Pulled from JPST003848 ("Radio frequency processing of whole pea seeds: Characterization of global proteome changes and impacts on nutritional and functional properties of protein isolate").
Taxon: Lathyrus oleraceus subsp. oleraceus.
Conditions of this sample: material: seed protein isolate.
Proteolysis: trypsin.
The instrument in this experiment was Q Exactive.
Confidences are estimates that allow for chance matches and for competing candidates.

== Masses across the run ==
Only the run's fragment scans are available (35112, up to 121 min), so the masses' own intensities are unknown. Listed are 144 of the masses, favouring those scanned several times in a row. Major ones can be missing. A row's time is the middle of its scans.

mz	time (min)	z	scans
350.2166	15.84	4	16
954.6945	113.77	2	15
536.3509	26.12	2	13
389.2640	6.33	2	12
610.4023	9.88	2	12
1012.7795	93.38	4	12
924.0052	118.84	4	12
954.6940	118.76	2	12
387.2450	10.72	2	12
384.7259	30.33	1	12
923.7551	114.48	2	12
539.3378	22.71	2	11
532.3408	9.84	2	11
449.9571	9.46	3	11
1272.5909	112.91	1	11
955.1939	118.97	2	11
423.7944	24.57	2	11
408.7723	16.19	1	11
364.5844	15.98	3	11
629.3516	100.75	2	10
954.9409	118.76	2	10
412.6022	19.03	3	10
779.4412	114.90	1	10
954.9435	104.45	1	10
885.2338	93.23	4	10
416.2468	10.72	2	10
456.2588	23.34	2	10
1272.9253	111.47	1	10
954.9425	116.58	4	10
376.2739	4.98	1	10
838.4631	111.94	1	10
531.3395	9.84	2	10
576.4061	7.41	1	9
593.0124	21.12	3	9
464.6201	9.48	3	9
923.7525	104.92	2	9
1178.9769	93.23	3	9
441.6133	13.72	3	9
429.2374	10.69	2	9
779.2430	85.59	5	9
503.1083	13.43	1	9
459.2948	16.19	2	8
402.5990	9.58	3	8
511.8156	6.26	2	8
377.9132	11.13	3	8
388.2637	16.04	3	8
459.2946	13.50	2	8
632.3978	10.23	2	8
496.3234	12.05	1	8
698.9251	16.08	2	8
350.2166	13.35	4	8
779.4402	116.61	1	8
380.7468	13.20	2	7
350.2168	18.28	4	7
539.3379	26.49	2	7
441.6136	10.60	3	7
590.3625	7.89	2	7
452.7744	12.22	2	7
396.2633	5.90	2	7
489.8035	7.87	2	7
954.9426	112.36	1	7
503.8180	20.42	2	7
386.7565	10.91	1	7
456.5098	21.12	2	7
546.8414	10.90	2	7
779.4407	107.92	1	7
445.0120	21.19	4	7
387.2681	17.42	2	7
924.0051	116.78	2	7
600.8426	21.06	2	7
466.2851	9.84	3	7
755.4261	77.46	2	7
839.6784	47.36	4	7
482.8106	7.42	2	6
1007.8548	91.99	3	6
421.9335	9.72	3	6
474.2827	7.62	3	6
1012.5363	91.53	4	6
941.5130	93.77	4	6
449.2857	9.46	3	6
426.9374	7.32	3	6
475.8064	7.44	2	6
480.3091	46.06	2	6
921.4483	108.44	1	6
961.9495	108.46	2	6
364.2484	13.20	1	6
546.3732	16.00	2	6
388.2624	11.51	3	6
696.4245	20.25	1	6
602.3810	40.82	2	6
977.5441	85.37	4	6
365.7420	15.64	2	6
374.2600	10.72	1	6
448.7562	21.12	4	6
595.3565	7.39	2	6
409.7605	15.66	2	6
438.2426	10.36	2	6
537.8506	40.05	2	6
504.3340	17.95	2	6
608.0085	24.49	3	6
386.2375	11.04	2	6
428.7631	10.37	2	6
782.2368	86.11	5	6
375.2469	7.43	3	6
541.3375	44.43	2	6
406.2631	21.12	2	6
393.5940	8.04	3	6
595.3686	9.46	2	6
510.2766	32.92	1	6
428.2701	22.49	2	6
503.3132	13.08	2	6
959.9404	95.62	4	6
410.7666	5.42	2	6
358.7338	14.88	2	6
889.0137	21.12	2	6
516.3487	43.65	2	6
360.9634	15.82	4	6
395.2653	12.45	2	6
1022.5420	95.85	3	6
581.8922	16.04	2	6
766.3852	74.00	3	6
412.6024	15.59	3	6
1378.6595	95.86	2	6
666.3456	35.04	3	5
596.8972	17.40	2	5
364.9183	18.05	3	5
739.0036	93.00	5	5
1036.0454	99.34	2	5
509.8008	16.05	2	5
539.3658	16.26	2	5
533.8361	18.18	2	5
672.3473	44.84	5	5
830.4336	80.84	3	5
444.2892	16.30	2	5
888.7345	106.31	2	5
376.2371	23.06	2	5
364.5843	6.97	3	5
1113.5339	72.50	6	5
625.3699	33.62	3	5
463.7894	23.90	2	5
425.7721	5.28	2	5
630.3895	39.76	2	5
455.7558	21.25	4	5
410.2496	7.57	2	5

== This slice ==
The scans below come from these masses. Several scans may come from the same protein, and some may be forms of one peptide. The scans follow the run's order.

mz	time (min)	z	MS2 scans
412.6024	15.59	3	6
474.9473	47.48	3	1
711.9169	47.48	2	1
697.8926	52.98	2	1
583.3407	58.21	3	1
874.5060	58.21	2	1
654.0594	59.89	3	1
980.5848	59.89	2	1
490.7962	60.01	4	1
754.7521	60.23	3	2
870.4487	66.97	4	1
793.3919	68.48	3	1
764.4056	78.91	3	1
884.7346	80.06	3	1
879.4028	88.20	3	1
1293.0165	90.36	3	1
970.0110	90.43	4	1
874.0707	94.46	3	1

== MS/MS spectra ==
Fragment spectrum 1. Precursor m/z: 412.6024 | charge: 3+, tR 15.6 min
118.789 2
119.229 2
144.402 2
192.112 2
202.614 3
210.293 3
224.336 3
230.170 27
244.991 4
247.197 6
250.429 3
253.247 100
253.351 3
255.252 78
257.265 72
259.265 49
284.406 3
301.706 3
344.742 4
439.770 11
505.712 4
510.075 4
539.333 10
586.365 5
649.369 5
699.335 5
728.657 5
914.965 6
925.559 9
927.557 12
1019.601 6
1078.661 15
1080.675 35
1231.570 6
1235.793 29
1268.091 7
Assigned peaks: none
Peptide matches: unknown

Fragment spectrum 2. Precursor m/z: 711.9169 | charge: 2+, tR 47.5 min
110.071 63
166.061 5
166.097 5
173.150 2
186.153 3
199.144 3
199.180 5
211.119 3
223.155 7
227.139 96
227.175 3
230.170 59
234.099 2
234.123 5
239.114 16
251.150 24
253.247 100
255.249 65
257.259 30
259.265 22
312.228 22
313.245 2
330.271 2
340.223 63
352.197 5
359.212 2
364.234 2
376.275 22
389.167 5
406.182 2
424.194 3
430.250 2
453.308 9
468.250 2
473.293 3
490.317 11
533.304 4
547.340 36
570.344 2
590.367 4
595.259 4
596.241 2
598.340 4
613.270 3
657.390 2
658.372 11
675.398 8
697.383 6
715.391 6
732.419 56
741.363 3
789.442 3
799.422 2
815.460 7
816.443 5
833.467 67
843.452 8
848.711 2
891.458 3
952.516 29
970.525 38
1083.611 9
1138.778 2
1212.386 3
Assigned peaks: b2 227.139; y6 833.467; b3 340.223; imm. H 110.071; whole tag 230.170; y5 732.419; y7 970.525; y3 547.340; y7-H2O 952.516; int LH 251.150; y1 376.275; a3 312.228; int HT 239.114; y4-NH3 658.372; y2 490.317; y8 1083.611; b4 453.308; y4 675.398; y6-H2O 815.460; int LH-CO 223.155; y5-NH3 715.391; int LHT 352.197; int LI-CO 199.180; y6-NH3 816.443; b5 590.367; y8-H2O++ 533.304; y2-NH3 473.293; int HT-CO 211.119; a2 199.144; int LI 227.175; int HTGQ 424.194; y4-H2O 657.390; int ILH 364.234
Peptide matches:
1) [Acetyl]-ALILHTGQGNK[TMT6plex] [very high, 99%]
Source protein: Elongation factor 1-gamma (KIW84_040009, A0A9D4X517)

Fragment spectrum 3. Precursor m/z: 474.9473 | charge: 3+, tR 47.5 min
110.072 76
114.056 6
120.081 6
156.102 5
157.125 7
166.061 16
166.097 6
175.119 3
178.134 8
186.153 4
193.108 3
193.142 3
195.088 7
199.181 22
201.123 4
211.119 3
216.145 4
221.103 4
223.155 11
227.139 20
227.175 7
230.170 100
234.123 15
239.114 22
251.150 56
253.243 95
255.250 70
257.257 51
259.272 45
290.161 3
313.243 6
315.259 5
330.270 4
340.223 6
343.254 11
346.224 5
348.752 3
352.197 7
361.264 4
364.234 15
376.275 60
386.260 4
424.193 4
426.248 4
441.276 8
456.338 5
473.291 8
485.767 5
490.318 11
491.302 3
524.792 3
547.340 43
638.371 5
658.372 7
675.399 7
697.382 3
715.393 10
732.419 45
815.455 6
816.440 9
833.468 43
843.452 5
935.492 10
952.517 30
The same neutral mass as scan 2, in a different charge state and at about the same time. Shared peaks include that scan's b2, b3, y1, y2, y3, y4, y5 and y6.
Assigned peaks: whole tag 230.170; imm. H 110.072; y1 376.275; y5 732.419; y3 547.340; y6 833.468; y7-H2O 952.517; b2 227.139; int ILH 364.234; y2 490.318; y5-NH3 715.393; y6-NH3 816.440; y2-NH3 473.291; y4 675.399; y4-NH3 658.372; int LHT 352.197; b1 114.056; y6-H2O 815.455; b3 340.223; y7++ 485.767; int HTGQ 424.193
Peptide matches:
1) [Acetyl]-ALILHTGQGNK[TMT6plex] [very high, 99%]
Source protein: Elongation factor 1-gamma (KIW84_040009, A0A9D4X517)

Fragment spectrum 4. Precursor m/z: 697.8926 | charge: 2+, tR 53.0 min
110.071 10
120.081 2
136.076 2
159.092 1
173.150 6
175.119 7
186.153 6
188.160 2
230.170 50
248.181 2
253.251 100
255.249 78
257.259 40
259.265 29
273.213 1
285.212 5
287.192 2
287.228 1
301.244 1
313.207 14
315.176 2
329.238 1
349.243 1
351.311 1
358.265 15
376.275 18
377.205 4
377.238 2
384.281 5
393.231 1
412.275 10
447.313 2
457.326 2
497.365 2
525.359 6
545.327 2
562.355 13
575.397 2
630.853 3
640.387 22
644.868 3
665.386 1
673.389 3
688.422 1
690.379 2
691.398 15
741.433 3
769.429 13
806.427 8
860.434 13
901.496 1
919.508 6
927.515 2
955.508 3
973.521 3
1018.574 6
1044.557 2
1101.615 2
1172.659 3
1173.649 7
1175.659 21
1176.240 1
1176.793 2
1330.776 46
Assigned peaks: whole tag 230.170; b4-CH4SO 640.387; y1 376.275; y3 691.398; y1-H2O 358.265; y2 562.355; b5-CH4SO 769.429; b2-CH4SO 412.275; y4 806.427; b3-CH4SO 525.359; y6 1018.574; y5 919.508; b1 377.205; y3-H2O 673.389; b6-CH4SO 955.508; y2-NH3 545.327; imm. W 159.092; y5-H2O 901.496
Peptide matches:
1) [TMT6plex]-M[Oxidation]VLDEWK[TMT6plex] [high, 90%]
Source protein: Elongation factor 1-gamma (KIW84_040009, A0A9D4X517)

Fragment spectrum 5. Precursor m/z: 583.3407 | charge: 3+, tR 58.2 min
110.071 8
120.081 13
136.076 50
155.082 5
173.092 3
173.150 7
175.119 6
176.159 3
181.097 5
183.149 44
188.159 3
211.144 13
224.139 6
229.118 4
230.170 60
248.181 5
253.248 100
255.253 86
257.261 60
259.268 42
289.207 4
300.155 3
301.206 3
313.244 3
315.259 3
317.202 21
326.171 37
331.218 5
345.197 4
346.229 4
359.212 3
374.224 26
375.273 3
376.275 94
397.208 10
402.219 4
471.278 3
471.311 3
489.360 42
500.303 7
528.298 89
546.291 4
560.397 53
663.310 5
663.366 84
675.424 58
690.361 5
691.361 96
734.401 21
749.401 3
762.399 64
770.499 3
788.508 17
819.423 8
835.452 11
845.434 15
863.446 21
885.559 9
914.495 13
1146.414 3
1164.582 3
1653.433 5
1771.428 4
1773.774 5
Assigned peaks: b5 691.361; y1 376.275; b4 528.298; a5 663.366; b6 762.399; whole tag 230.170; y4 675.424; y3 560.397; imm. Y 136.076; int PL-CO 183.149; y2 489.360; int PLD 326.171; b2 374.224; a6 734.401; b1 317.202; b7 863.446; y5 788.508; b7-H2O 845.434; int PL 211.144; a7 835.452; int PLDA 397.208; y6 885.559; a4 500.303; int GP 155.082; int LD 229.118; a1 289.207; a2 346.229; int LDA 300.155; b3 471.278; y5-H2O 770.499; int AT 173.092
Peptide matches:
1) [TMT6plex]-SGPGYATPLDAIK[TMT6plex] [very high, 99%]
Source protein: Selenium-binding protein 2 (KIW84_052951, A0A9D5AFY2)

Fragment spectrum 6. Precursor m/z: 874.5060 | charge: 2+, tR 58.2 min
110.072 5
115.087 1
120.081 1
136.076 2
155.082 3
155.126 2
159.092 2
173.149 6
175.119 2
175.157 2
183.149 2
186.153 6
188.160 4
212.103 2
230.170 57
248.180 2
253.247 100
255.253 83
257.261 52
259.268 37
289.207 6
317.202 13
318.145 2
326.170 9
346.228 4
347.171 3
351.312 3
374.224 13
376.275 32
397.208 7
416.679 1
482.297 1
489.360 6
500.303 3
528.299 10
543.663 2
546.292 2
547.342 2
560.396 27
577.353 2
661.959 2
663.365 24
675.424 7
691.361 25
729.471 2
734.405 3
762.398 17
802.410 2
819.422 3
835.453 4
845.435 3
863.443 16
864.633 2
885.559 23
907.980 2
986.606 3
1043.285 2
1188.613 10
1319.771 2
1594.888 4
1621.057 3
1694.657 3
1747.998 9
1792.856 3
The same neutral mass as scan 5, at another charge and at about the same time. The peaks in common include that scan's b5, b6, b7, y1, y2, y3, y4 and y6.
Assigned peaks: whole tag 230.170; y1 376.275; y3 560.396; b5 691.361; a5 663.365; y6 885.559; b6 762.398; b7 863.443; b1 317.202; b2 374.224; b10 1188.613; b4 528.299; int PLD 326.170; prec 1747.998; int PLDA 397.208; y4 675.424; y2 489.360; a1 289.207; a7 835.453; a2 346.228; a6 734.405; a4 500.303; b7-H2O 845.435; y7 986.606; int PGY 318.145; imm. Y 136.076; int GPG 212.103
Peptide matches:
1) [TMT6plex]-SGPGYATPLDAIK[TMT6plex] [very high, 99%]
Source protein: Selenium-binding protein 2 (KIW84_052951, A0A9D5AFY2)

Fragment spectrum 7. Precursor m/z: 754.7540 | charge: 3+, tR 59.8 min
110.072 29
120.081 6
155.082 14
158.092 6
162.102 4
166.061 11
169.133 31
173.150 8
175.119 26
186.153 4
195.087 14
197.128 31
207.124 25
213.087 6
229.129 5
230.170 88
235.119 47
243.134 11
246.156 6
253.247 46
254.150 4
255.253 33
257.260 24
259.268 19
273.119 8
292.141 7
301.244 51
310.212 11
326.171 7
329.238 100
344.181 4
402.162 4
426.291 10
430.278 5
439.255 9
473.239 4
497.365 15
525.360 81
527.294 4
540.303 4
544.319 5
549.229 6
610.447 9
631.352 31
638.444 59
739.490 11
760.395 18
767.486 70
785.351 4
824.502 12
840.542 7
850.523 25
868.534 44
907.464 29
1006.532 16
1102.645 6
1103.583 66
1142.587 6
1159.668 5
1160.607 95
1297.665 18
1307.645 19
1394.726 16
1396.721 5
Assigned peaks: b1 329.238; y11 1160.607; whole tag 230.170; b3 525.360; b5 767.486; y10 1103.583; b4 638.444; a1 301.244; int PH 235.119; b6 868.534; int PV 197.128; int PV-CO 169.133; y6 631.352; y8 907.464; imm. H 110.072; y1 175.119; b6-H2O 850.523; int PH-CO 207.124; y7 760.395; y12 1297.665; y13 1394.726; y9 1006.532; a3 497.365; int HG 195.087; int GP 155.082; a5 739.490; int PVL 310.212; int LE 243.134; b2 426.291; a4 610.447; int PVLE 439.255; int SNA 273.119; a6 840.542; int PHG 292.141; int LET-H2O 326.171; b8 1102.645; y11-H2O 1142.587; y1-NH3 158.092; imm. F 120.081; y2 246.156; y4 430.278; b9 1159.668; y5 544.319; y2-NH3 229.129; int PVFE 473.239; int PVLET 540.303; int GPV 254.150; int ESNA 402.162; int LET 344.181; y5-NH3 527.294
Peptide matches:
1) [TMT6plex]-VPVLETPHGPVFESNAIAR [very high, 99%]
Source protein: Elongation factor 1-gamma (KIW84_040009, A0A9D4X517)

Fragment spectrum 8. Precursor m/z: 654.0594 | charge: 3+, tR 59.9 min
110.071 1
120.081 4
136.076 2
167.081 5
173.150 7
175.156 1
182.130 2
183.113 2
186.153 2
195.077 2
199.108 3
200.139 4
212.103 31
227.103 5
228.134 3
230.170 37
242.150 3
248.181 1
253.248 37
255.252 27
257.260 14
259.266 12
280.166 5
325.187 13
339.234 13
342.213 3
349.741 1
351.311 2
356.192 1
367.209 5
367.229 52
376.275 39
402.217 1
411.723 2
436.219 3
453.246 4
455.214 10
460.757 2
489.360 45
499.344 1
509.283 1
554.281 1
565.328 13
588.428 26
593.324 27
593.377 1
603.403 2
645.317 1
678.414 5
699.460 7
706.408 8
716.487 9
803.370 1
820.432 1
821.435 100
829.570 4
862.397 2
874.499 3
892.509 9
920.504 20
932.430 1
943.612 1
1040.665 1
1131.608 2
Assigned peaks: b5 821.435; b1 367.229; y2 489.360; y1 376.275; whole tag 230.170; int PN 212.103; b3 593.324; y3 588.428; b6 920.504; a3 565.328; a1 339.234; int PNL 325.187; int PEID 455.214; y4 716.487; a6 892.509; b4 706.408; y4-NH3 699.460; int PE 227.103; a4 678.414; int NL-CO 200.139; y5 829.570; int PNLQ 453.246; int NL 228.134; int PE-CO 199.108; int LQ 242.150; b6++ 460.757; b8 1131.608; y6 943.612; int NLQ 356.192; b7++ 509.283; y7 1040.665; b5-H2O++ 402.217; int PEIDV 554.281; imm. H 110.071
Peptide matches:
1) [TMT6plex]-HPEIDVPNLQVIK[TMT6plex] [very high, 99%]
Source protein: 40S ribosomal protein S10-A (KIW84_025367, A0A9D4YMM7)

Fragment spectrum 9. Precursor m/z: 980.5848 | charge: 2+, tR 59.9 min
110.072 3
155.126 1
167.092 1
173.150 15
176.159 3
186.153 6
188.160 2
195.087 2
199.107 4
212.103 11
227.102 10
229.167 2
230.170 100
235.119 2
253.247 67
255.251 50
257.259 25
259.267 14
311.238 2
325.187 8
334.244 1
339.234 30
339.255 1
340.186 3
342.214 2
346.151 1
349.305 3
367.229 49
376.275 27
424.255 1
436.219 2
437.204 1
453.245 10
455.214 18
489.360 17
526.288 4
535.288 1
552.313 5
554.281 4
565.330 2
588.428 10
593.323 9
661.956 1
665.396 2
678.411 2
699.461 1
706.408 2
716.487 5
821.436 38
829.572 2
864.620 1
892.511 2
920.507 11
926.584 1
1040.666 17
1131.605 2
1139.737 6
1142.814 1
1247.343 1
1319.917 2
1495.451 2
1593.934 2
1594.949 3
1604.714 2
The same neutral mass as scan 8, in a different charge state and at about the same time. Recurring here: that scan's b6, b8, y1, y2, y3, y4, y5 and y7.
Assigned peaks: whole tag 230.170; b1 367.229; b5 821.436; a1 339.234; y1 376.275; int PEID 455.214; y7 1040.666; y2 489.360; b6 920.507; int PNLQ 453.245; y3 588.428; b3 593.323; int PNL 325.187; y8 1139.737; int PNLQV 552.313; y4 716.487; int PEIDV 554.281; int PEI 340.186; imm. H 110.072; y12 isotope 1594.949; a4 678.411; a6 892.511; b8 1131.605; y12 1593.934; a3 565.330; y5 829.572; int PNLQVI 665.396; b4 706.408; y4-NH3 699.461; y6-NH3 926.584; int VPNL 424.255
Peptide matches:
1) [TMT6plex]-HPEIDVPNLQVIK[TMT6plex] [very high, 99%]
Source protein: 40S ribosomal protein S10-A (KIW84_025367, A0A9D4YMM7)

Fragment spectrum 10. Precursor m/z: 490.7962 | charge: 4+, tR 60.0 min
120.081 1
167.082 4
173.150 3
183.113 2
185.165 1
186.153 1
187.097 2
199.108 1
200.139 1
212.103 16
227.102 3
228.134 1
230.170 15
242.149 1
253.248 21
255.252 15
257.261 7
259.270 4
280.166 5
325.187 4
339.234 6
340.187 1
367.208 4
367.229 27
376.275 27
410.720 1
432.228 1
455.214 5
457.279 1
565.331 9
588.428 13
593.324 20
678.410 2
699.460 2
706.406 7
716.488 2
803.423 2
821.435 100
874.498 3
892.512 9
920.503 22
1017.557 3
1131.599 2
The same neutral mass as scan 9, in a different charge state and at about the same time. Shared peaks include scan 9's b3, b4, b5, b6, b8, y1, y3 and y4.
Assigned peaks: b5 821.435; y1 376.275; b1 367.229; b6 920.503; b3 593.324; int PN 212.103; whole tag 230.170; y3 588.428; a3 565.331; a6 892.512; b4 706.406; a1 339.234; int PEID 455.214; int PNL 325.187; b7 1017.557; int PE 227.102; b5-H2O 803.423; a4 678.410; y4-NH3 699.460; y4 716.488; b8 1131.599; int LQ 242.149; int NL-CO 200.139; int PEI 340.187; int PE-CO 199.108; int NL 228.134
Peptide matches:
1) [TMT6plex]-HPEIDVPNLQVIK[TMT6plex] [very high, 99%]
Source protein: 40S ribosomal protein S10-A (KIW84_025367, A0A9D4YMM7)

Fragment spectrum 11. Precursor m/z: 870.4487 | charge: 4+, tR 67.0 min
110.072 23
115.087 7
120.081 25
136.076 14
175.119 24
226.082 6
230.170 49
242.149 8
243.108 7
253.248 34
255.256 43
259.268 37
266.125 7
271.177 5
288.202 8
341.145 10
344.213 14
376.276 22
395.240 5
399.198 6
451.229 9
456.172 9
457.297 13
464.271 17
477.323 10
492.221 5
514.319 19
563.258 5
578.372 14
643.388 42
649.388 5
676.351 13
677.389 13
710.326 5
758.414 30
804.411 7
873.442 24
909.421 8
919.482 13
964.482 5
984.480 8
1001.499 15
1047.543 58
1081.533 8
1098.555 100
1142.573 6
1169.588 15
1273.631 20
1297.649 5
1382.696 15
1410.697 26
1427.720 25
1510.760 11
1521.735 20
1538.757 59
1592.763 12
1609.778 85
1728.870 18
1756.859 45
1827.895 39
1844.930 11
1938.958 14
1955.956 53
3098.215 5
Assigned peaks: y10 1098.555; b12 1609.778; b11 1538.757; b7 1047.543; b15 1955.956; whole tag 230.170; b13 1756.859; y6 643.388; b14 1827.895; y7 758.414; b10 1410.697; imm. F 120.081; y8 873.442; y1 175.119; imm. H 110.072; b9 1273.631; b11-NH3 1521.735; b3 514.319; a13 1728.870; y11 1169.588; a10 1382.696; y9 1001.499; b1 344.213; imm. Y 136.076; b2 457.297; b6 919.482; b12-NH3 1592.763; a11 1510.760; int PQD 341.145; int PQDD 456.172; y10-NH3 1081.533; int QL 242.149; y9-NH3 984.480; y2 288.202; int HQ 266.125; int QN 243.108; y12 1297.649; int QPEH 492.221; y2-NH3 271.177; int PEHQAF 710.326; int PEHQA 563.258
Peptide matches:
1) [TMT6plex]-NLGYQNQPEHQAFAQLLQAPQDDANAVIR [very high, 99%]
Source protein: Protein transport protein SEC23 (KIW84_052933, A0A9D4WRD7)

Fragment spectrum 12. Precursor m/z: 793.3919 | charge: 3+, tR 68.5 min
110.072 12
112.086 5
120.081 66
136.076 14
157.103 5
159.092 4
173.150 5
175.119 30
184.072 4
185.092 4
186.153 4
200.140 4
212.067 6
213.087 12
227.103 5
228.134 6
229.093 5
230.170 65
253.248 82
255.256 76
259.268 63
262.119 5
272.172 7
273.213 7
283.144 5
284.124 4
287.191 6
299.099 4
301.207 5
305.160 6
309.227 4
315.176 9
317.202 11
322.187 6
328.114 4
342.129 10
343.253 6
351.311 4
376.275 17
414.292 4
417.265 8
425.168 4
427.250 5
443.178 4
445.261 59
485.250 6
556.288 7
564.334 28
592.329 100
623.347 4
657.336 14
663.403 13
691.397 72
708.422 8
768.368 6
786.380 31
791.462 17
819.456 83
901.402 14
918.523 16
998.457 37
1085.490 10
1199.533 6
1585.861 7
Assigned peaks: b3 592.329; b5 819.456; b4 691.397; imm. F 120.081; whole tag 230.170; b2 445.261; y8 998.457; y6 786.380; y1 175.119; a3 564.334; a5 791.462; b6 918.523; imm. Y 136.076; y5 657.336; y7 901.402; a4 663.403; int PD 213.087; b1 317.202; int PDE 342.129; y9 1085.490; a2 417.265; y4 556.288; y2 322.187; y3 485.250; y6-H2O 768.368; y2-NH3 305.160; y10 1199.533; int VQ 228.134; int FN 262.119; int NN 229.093; imm. R-NH3 112.086; b2-H2O 427.250; int SP 185.092; int PDET 443.178; int VQ-CO 200.140
Peptide matches:
1) [TMT6plex]-SQFVQVFNNSPDETAYFR [very high, 99%]
Source protein: Protein transport protein SEC23 (KIW84_052933, A0A9D4WRD7)

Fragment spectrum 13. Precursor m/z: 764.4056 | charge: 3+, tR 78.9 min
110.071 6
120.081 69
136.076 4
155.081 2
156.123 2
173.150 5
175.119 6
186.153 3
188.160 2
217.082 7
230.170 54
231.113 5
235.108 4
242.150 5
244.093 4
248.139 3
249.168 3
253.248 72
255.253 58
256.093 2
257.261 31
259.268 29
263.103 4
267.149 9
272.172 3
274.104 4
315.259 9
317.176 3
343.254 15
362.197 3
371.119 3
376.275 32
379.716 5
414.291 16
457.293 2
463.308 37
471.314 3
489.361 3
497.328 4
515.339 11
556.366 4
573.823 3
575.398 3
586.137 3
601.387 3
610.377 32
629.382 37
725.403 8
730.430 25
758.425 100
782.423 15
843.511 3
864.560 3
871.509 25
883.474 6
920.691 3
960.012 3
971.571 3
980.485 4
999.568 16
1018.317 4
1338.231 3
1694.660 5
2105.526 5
Assigned peaks: b5 758.425; imm. F 120.081; whole tag 230.170; y2 463.308; b4 629.382; y3 610.377; y1 376.275; a5 730.430; b6 871.509; b2 414.291; b7 999.568; b1 343.254; y5 782.423; b3 515.339; a1 315.259; y4 725.403; int DT 217.082; y6 883.474; int LQ 242.150; int FD 263.103; int FS 235.108; b3-H2O 497.328; int NE 244.093; y7-H2O 980.485; int DTG 274.104; a4 601.387; a7 971.571; a6 843.511; int DTG-H2O 256.093
Peptide matches:
1) [TMT6plex]-LATNELQFFDTGDFSK[TMT6plex] [very high, 99%]
Source protein: Eukaryotic translation initiation factor 2A (KIW84_073117, A0A9D4VMS5)

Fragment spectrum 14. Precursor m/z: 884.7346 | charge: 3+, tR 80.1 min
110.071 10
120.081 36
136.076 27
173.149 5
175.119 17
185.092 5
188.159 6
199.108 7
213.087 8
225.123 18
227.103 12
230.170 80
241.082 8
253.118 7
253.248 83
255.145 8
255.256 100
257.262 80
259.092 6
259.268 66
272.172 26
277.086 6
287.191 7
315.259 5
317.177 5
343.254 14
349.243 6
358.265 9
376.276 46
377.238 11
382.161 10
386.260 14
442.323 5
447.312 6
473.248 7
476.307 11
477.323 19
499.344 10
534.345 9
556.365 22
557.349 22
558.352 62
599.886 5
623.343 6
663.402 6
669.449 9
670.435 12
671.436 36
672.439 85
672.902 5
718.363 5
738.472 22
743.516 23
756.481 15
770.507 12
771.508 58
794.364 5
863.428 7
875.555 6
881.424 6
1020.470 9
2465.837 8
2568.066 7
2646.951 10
Assigned peaks: whole tag 230.170; y1 376.276; imm. F 120.081; imm. Y 136.076; y2 477.323; b2 476.307; b1 377.238; y1-H2O 358.265; y3 663.402; b5 881.424; a1 349.243; b3 623.343
Peptide matches:
1) [+229.1629]-FVM[+15.9949]EEC[+45.9877]YDM[+15.9949]ELYEWTK[+229.1629] [high, 90%]
Source protein: Elongation factor 1-gamma (KIW84_040009, A0A9D4X517)

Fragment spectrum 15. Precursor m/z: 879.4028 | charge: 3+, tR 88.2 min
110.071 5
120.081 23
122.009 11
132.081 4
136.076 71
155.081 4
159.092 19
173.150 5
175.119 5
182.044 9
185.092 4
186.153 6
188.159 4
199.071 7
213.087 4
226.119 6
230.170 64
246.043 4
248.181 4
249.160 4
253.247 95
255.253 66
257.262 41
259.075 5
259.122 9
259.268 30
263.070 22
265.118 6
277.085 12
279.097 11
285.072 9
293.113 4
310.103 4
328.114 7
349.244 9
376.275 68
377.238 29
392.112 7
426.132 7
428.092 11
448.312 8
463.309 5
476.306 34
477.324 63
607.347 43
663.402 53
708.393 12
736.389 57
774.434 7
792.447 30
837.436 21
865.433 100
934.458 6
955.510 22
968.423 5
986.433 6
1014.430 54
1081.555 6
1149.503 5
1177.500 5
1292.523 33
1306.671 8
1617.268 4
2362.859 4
Relative to scan 14, the neutral mass is about 16.00 Da lighter. Recurring here: scan 14's b1, b2, y1, y2 and y3. Moved by the same mass: that scan's b3 to 607.347, b5 to 865.433.
Assigned peaks: b5 865.433; imm. Y 136.076; y1 376.275; whole tag 230.170; y2 477.324; b4 736.389; b6 1014.430; y3 663.402; b3 607.347; b2 476.306; b8 1292.523; y4 792.447; b1 377.238; imm. F 120.081; y5 955.510; int DM[+15.9949] 263.070; a5 837.436; imm. W 159.092; int M[+15.9949]E 277.085; a4 708.393; int C[+45.9877]YD 428.092; int YD 279.097; a1 349.244; a2 448.312; int DM[+15.9949]E 392.112; int YDM[+15.9949] 426.132; y4-H2O 774.434; int YE-CO 265.118; a6 986.433; b7 1177.500; int M[+15.9949]E-H2O 259.075; a7 1149.503; int YE 293.113
Peptide matches:
1) [+229.1629]-FVMEEC[+45.9877]YDM[+15.9949]ELYEWTK[+229.1629] [high, 90%]
Source protein: Elongation factor 1-gamma (KIW84_040009, A0A9D4X517)

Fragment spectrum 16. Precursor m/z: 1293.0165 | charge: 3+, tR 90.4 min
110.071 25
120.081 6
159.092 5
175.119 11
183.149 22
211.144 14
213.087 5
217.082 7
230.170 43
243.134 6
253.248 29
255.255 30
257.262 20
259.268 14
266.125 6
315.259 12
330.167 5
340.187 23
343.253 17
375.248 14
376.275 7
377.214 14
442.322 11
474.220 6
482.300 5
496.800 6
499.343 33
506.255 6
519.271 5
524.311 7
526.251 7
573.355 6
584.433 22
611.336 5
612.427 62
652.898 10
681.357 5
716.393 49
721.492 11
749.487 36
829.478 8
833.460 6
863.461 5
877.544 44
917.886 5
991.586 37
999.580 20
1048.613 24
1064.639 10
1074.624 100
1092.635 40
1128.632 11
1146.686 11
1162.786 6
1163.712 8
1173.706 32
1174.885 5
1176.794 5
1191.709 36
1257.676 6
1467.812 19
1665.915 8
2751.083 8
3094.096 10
Assigned peaks: b8-H2O 1074.624; b4 612.427; y6 716.393; b6 877.544; whole tag 230.170; b8 1092.635; b7 991.586; b9 1191.709; b5 749.487; b3 499.343; imm. H 110.071; int EPL 340.187; int PL-CO 183.149; a4 584.433; y9 999.580; y13 1467.812; b1 343.253; int PL 211.144; y3 377.214; b5++ 375.248; a1 315.259; y1 175.119; b2 442.322; a5 721.492; y10 1128.632; a8 1064.639; b10++ 652.898; a9 1163.712; y7 829.478; int TD 217.082; int PLEEG 526.251; y11 1257.676; int HQ 266.125; y4 506.255; int LE 243.134; imm. W 159.092; int TDI 330.167
Peptide matches:
1) [TMT6plex]-IVGLHQNTVIGSTDITDTWEPLEEGLLPLETTR [very high, 99%]
Source protein: a variant or close relative of DNA/RNA-binding protein Alba-like domain-containing protein (KIW84_052054, A0A9D5AGX4)

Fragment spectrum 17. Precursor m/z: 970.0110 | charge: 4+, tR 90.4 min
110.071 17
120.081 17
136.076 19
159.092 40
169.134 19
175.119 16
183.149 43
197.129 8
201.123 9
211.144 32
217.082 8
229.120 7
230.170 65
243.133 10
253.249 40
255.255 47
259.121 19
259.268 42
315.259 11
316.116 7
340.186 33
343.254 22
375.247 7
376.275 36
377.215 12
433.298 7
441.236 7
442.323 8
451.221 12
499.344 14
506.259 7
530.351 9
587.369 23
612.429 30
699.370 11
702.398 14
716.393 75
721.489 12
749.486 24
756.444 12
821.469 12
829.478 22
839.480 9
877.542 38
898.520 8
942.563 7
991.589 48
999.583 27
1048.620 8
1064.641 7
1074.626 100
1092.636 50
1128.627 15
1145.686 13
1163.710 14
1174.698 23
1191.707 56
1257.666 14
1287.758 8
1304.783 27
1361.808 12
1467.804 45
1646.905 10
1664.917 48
Same neutral mass as scan 16, at another charge and at about the same time. Shared peaks include scan 16's y3, y4, y6, y7, y9, y10, y11 and y13.
Assigned peaks: b8-H2O 1074.626; y6 716.393; whole tag 230.170; b9 1191.707; b8 1092.636; b14 1664.917; b7 991.589; y13 1467.804; int PL-CO 183.149; imm. W 159.092; b6 877.542; int EPL 340.186; int PL 211.144; b4 612.429; b10 1304.783; y9 999.583; b5 749.486; b1 343.254; y7 829.478; imm. H 110.071; y1 175.119; y10 1128.627; b3 499.344; y11 1257.666; a9 1163.710; b11 1361.808; y3 377.215; a5 721.489; y6-NH3 699.370; a1 315.259; b14-H2O 1646.905; int LE 243.133; int TV 201.123; int TD 217.082; b10-NH3 1287.758; b2 442.323; int DI 229.120; int EEG 316.116; y8 942.563; b5++ 375.247; a8 1064.641; int PLET 441.236; y4 506.259
Peptide matches:
1) [TMT6plex]-IVGLHQNTVIGSTDITDTWEPLEEGLLPLETTR [high, 90%]
Source protein: a variant or close relative of DNA/RNA-binding protein Alba-like domain-containing protein (KIW84_052054, A0A9D5AGX4)

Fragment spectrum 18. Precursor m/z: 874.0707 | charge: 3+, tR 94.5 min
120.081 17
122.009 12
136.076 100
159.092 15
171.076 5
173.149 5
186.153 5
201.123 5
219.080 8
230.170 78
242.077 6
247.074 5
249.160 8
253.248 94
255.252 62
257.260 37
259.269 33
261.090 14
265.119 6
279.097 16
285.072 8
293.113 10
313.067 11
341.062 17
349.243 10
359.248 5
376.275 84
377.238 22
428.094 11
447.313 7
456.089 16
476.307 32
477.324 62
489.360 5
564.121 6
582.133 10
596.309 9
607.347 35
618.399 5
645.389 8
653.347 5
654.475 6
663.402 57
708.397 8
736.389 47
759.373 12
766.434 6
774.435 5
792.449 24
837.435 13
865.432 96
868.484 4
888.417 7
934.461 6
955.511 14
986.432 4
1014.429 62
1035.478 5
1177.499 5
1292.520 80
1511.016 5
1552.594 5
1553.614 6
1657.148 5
Relative to scan 15, the neutral mass is about 16.00 Da lighter. The peaks in common include scan 15's b6, b7, b8, y1, y2, y3, y4 and y5.
Assigned peaks: imm. Y 136.076; b5 865.432; y1 376.275; b8 1292.520; whole tag 230.170; y2 477.324; b6 1014.429; y3 663.402; b4 736.389; b3 607.347; b2 476.307; y4 792.449; b1 377.238; imm. F 120.081; int YD 279.097; imm. W 159.092; int ME 261.090; y5 955.511; a5 837.435; int C[+45.9877]YD 428.094; int C[+45.9877]Y 313.067; int YE 293.113; a1 349.243; int DM-CO 219.080; int C[+45.9877]Y-CO 285.072; y3-H2O 645.389; a4 708.397; int YE-CO 265.119; y4-H2O 774.435; b10 1552.594; y1-NH3 359.248; b7 1177.499; int DM 247.074; a6 986.432
Peptide matches:
1) [+229.1629]-FVMEEC[+45.9877]YDMELYEWTK[+229.1629] [high, 90%]
Source protein: Elongation factor 1-gamma (KIW84_040009, A0A9D4X517)

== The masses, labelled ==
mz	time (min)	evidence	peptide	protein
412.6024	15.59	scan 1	unknown	-
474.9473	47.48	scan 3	[Acetyl]-ALILHTGQGNK[TMT6plex]	Elongation factor 1-gamma (A0A9D4X517)
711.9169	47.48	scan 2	[Acetyl]-ALILHTGQGNK[TMT6plex]	Elongation factor 1-gamma (A0A9D4X517)
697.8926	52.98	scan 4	[TMT6plex]-M[Oxidation]VLDEWK[TMT6plex]	Elongation factor 1-gamma (A0A9D4X517)
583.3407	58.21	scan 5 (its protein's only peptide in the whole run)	[TMT6plex]-SGPGYATPLDAIK[TMT6plex]	Selenium-binding protein 2 (A0A9D5AFY2) (rests on one peptide)
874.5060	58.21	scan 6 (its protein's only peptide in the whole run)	[TMT6plex]-SGPGYATPLDAIK[TMT6plex]	Selenium-binding protein 2 (A0A9D5AFY2) (rests on one peptide)
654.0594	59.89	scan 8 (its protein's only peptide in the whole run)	[TMT6plex]-HPEIDVPNLQVIK[TMT6plex]	40S ribosomal protein S10-A (A0A9D4YMM7) (rests on one peptide)
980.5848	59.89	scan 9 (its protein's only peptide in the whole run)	[TMT6plex]-HPEIDVPNLQVIK[TMT6plex]	40S ribosomal protein S10-A (A0A9D4YMM7) (rests on one peptide)
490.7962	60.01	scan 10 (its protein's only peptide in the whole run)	[TMT6plex]-HPEIDVPNLQVIK[TMT6plex]	40S ribosomal protein S10-A (A0A9D4YMM7) (rests on one peptide)
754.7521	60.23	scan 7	[TMT6plex]-VPVLETPHGPVFESNAIAR	Elongation factor 1-gamma (A0A9D4X517)
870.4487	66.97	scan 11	[TMT6plex]-NLGYQNQPEHQAFAQLLQAPQDDANAVIR	Protein transport protein SEC23 (A0A9D4WRD7)
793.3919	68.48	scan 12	[TMT6plex]-SQFVQVFNNSPDETAYFR	Protein transport protein SEC23 (A0A9D4WRD7)
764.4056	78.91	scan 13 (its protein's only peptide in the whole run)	[TMT6plex]-LATNELQFFDTGDFSK[TMT6plex]	Eukaryotic translation initiation factor 2A (A0A9D4VMS5) (rests on one peptide)
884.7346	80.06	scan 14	[+229.1629]-FVM[+15.9949]EEC[+45.9877]YDM[+15.9949]ELYEWTK[+229.1629]	Elongation factor 1-gamma (A0A9D4X517)
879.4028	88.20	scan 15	[+229.1629]-FVMEEC[+45.9877]YDM[+15.9949]ELYEWTK[+229.1629]	Elongation factor 1-gamma (A0A9D4X517)
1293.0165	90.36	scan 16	[TMT6plex]-IVGLHQNTVIGSTDITDTWEPLEEGLLPLETTR	a variant or close relative of DNA/RNA-binding protein Alba-like domain-containing protein (A0A9D5AGX4)
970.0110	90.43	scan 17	[TMT6plex]-IVGLHQNTVIGSTDITDTWEPLEEGLLPLETTR	a variant or close relative of DNA/RNA-binding protein Alba-like domain-containing protein (A0A9D5AGX4)
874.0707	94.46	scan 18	[+229.1629]-FVMEEC[+45.9877]YDMELYEWTK[+229.1629]	Elongation factor 1-gamma (A0A9D4X517)

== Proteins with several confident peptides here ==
- Scans 2, 3, 4, 7, 14, 15 and 18: 4 peptides of Elongation factor 1-gamma (KIW84_040009, A0A9D4X517). These scans cover residues 2-12, 54-72, 265-271 and 364-379 of its 413 residues.
- Scans 11 and 12: 2 peptides of Protein transport protein SEC23 (KIW84_052933, A0A9D4WRD7). These scans cover residues 586-603 and 668-696 of its 761 residues.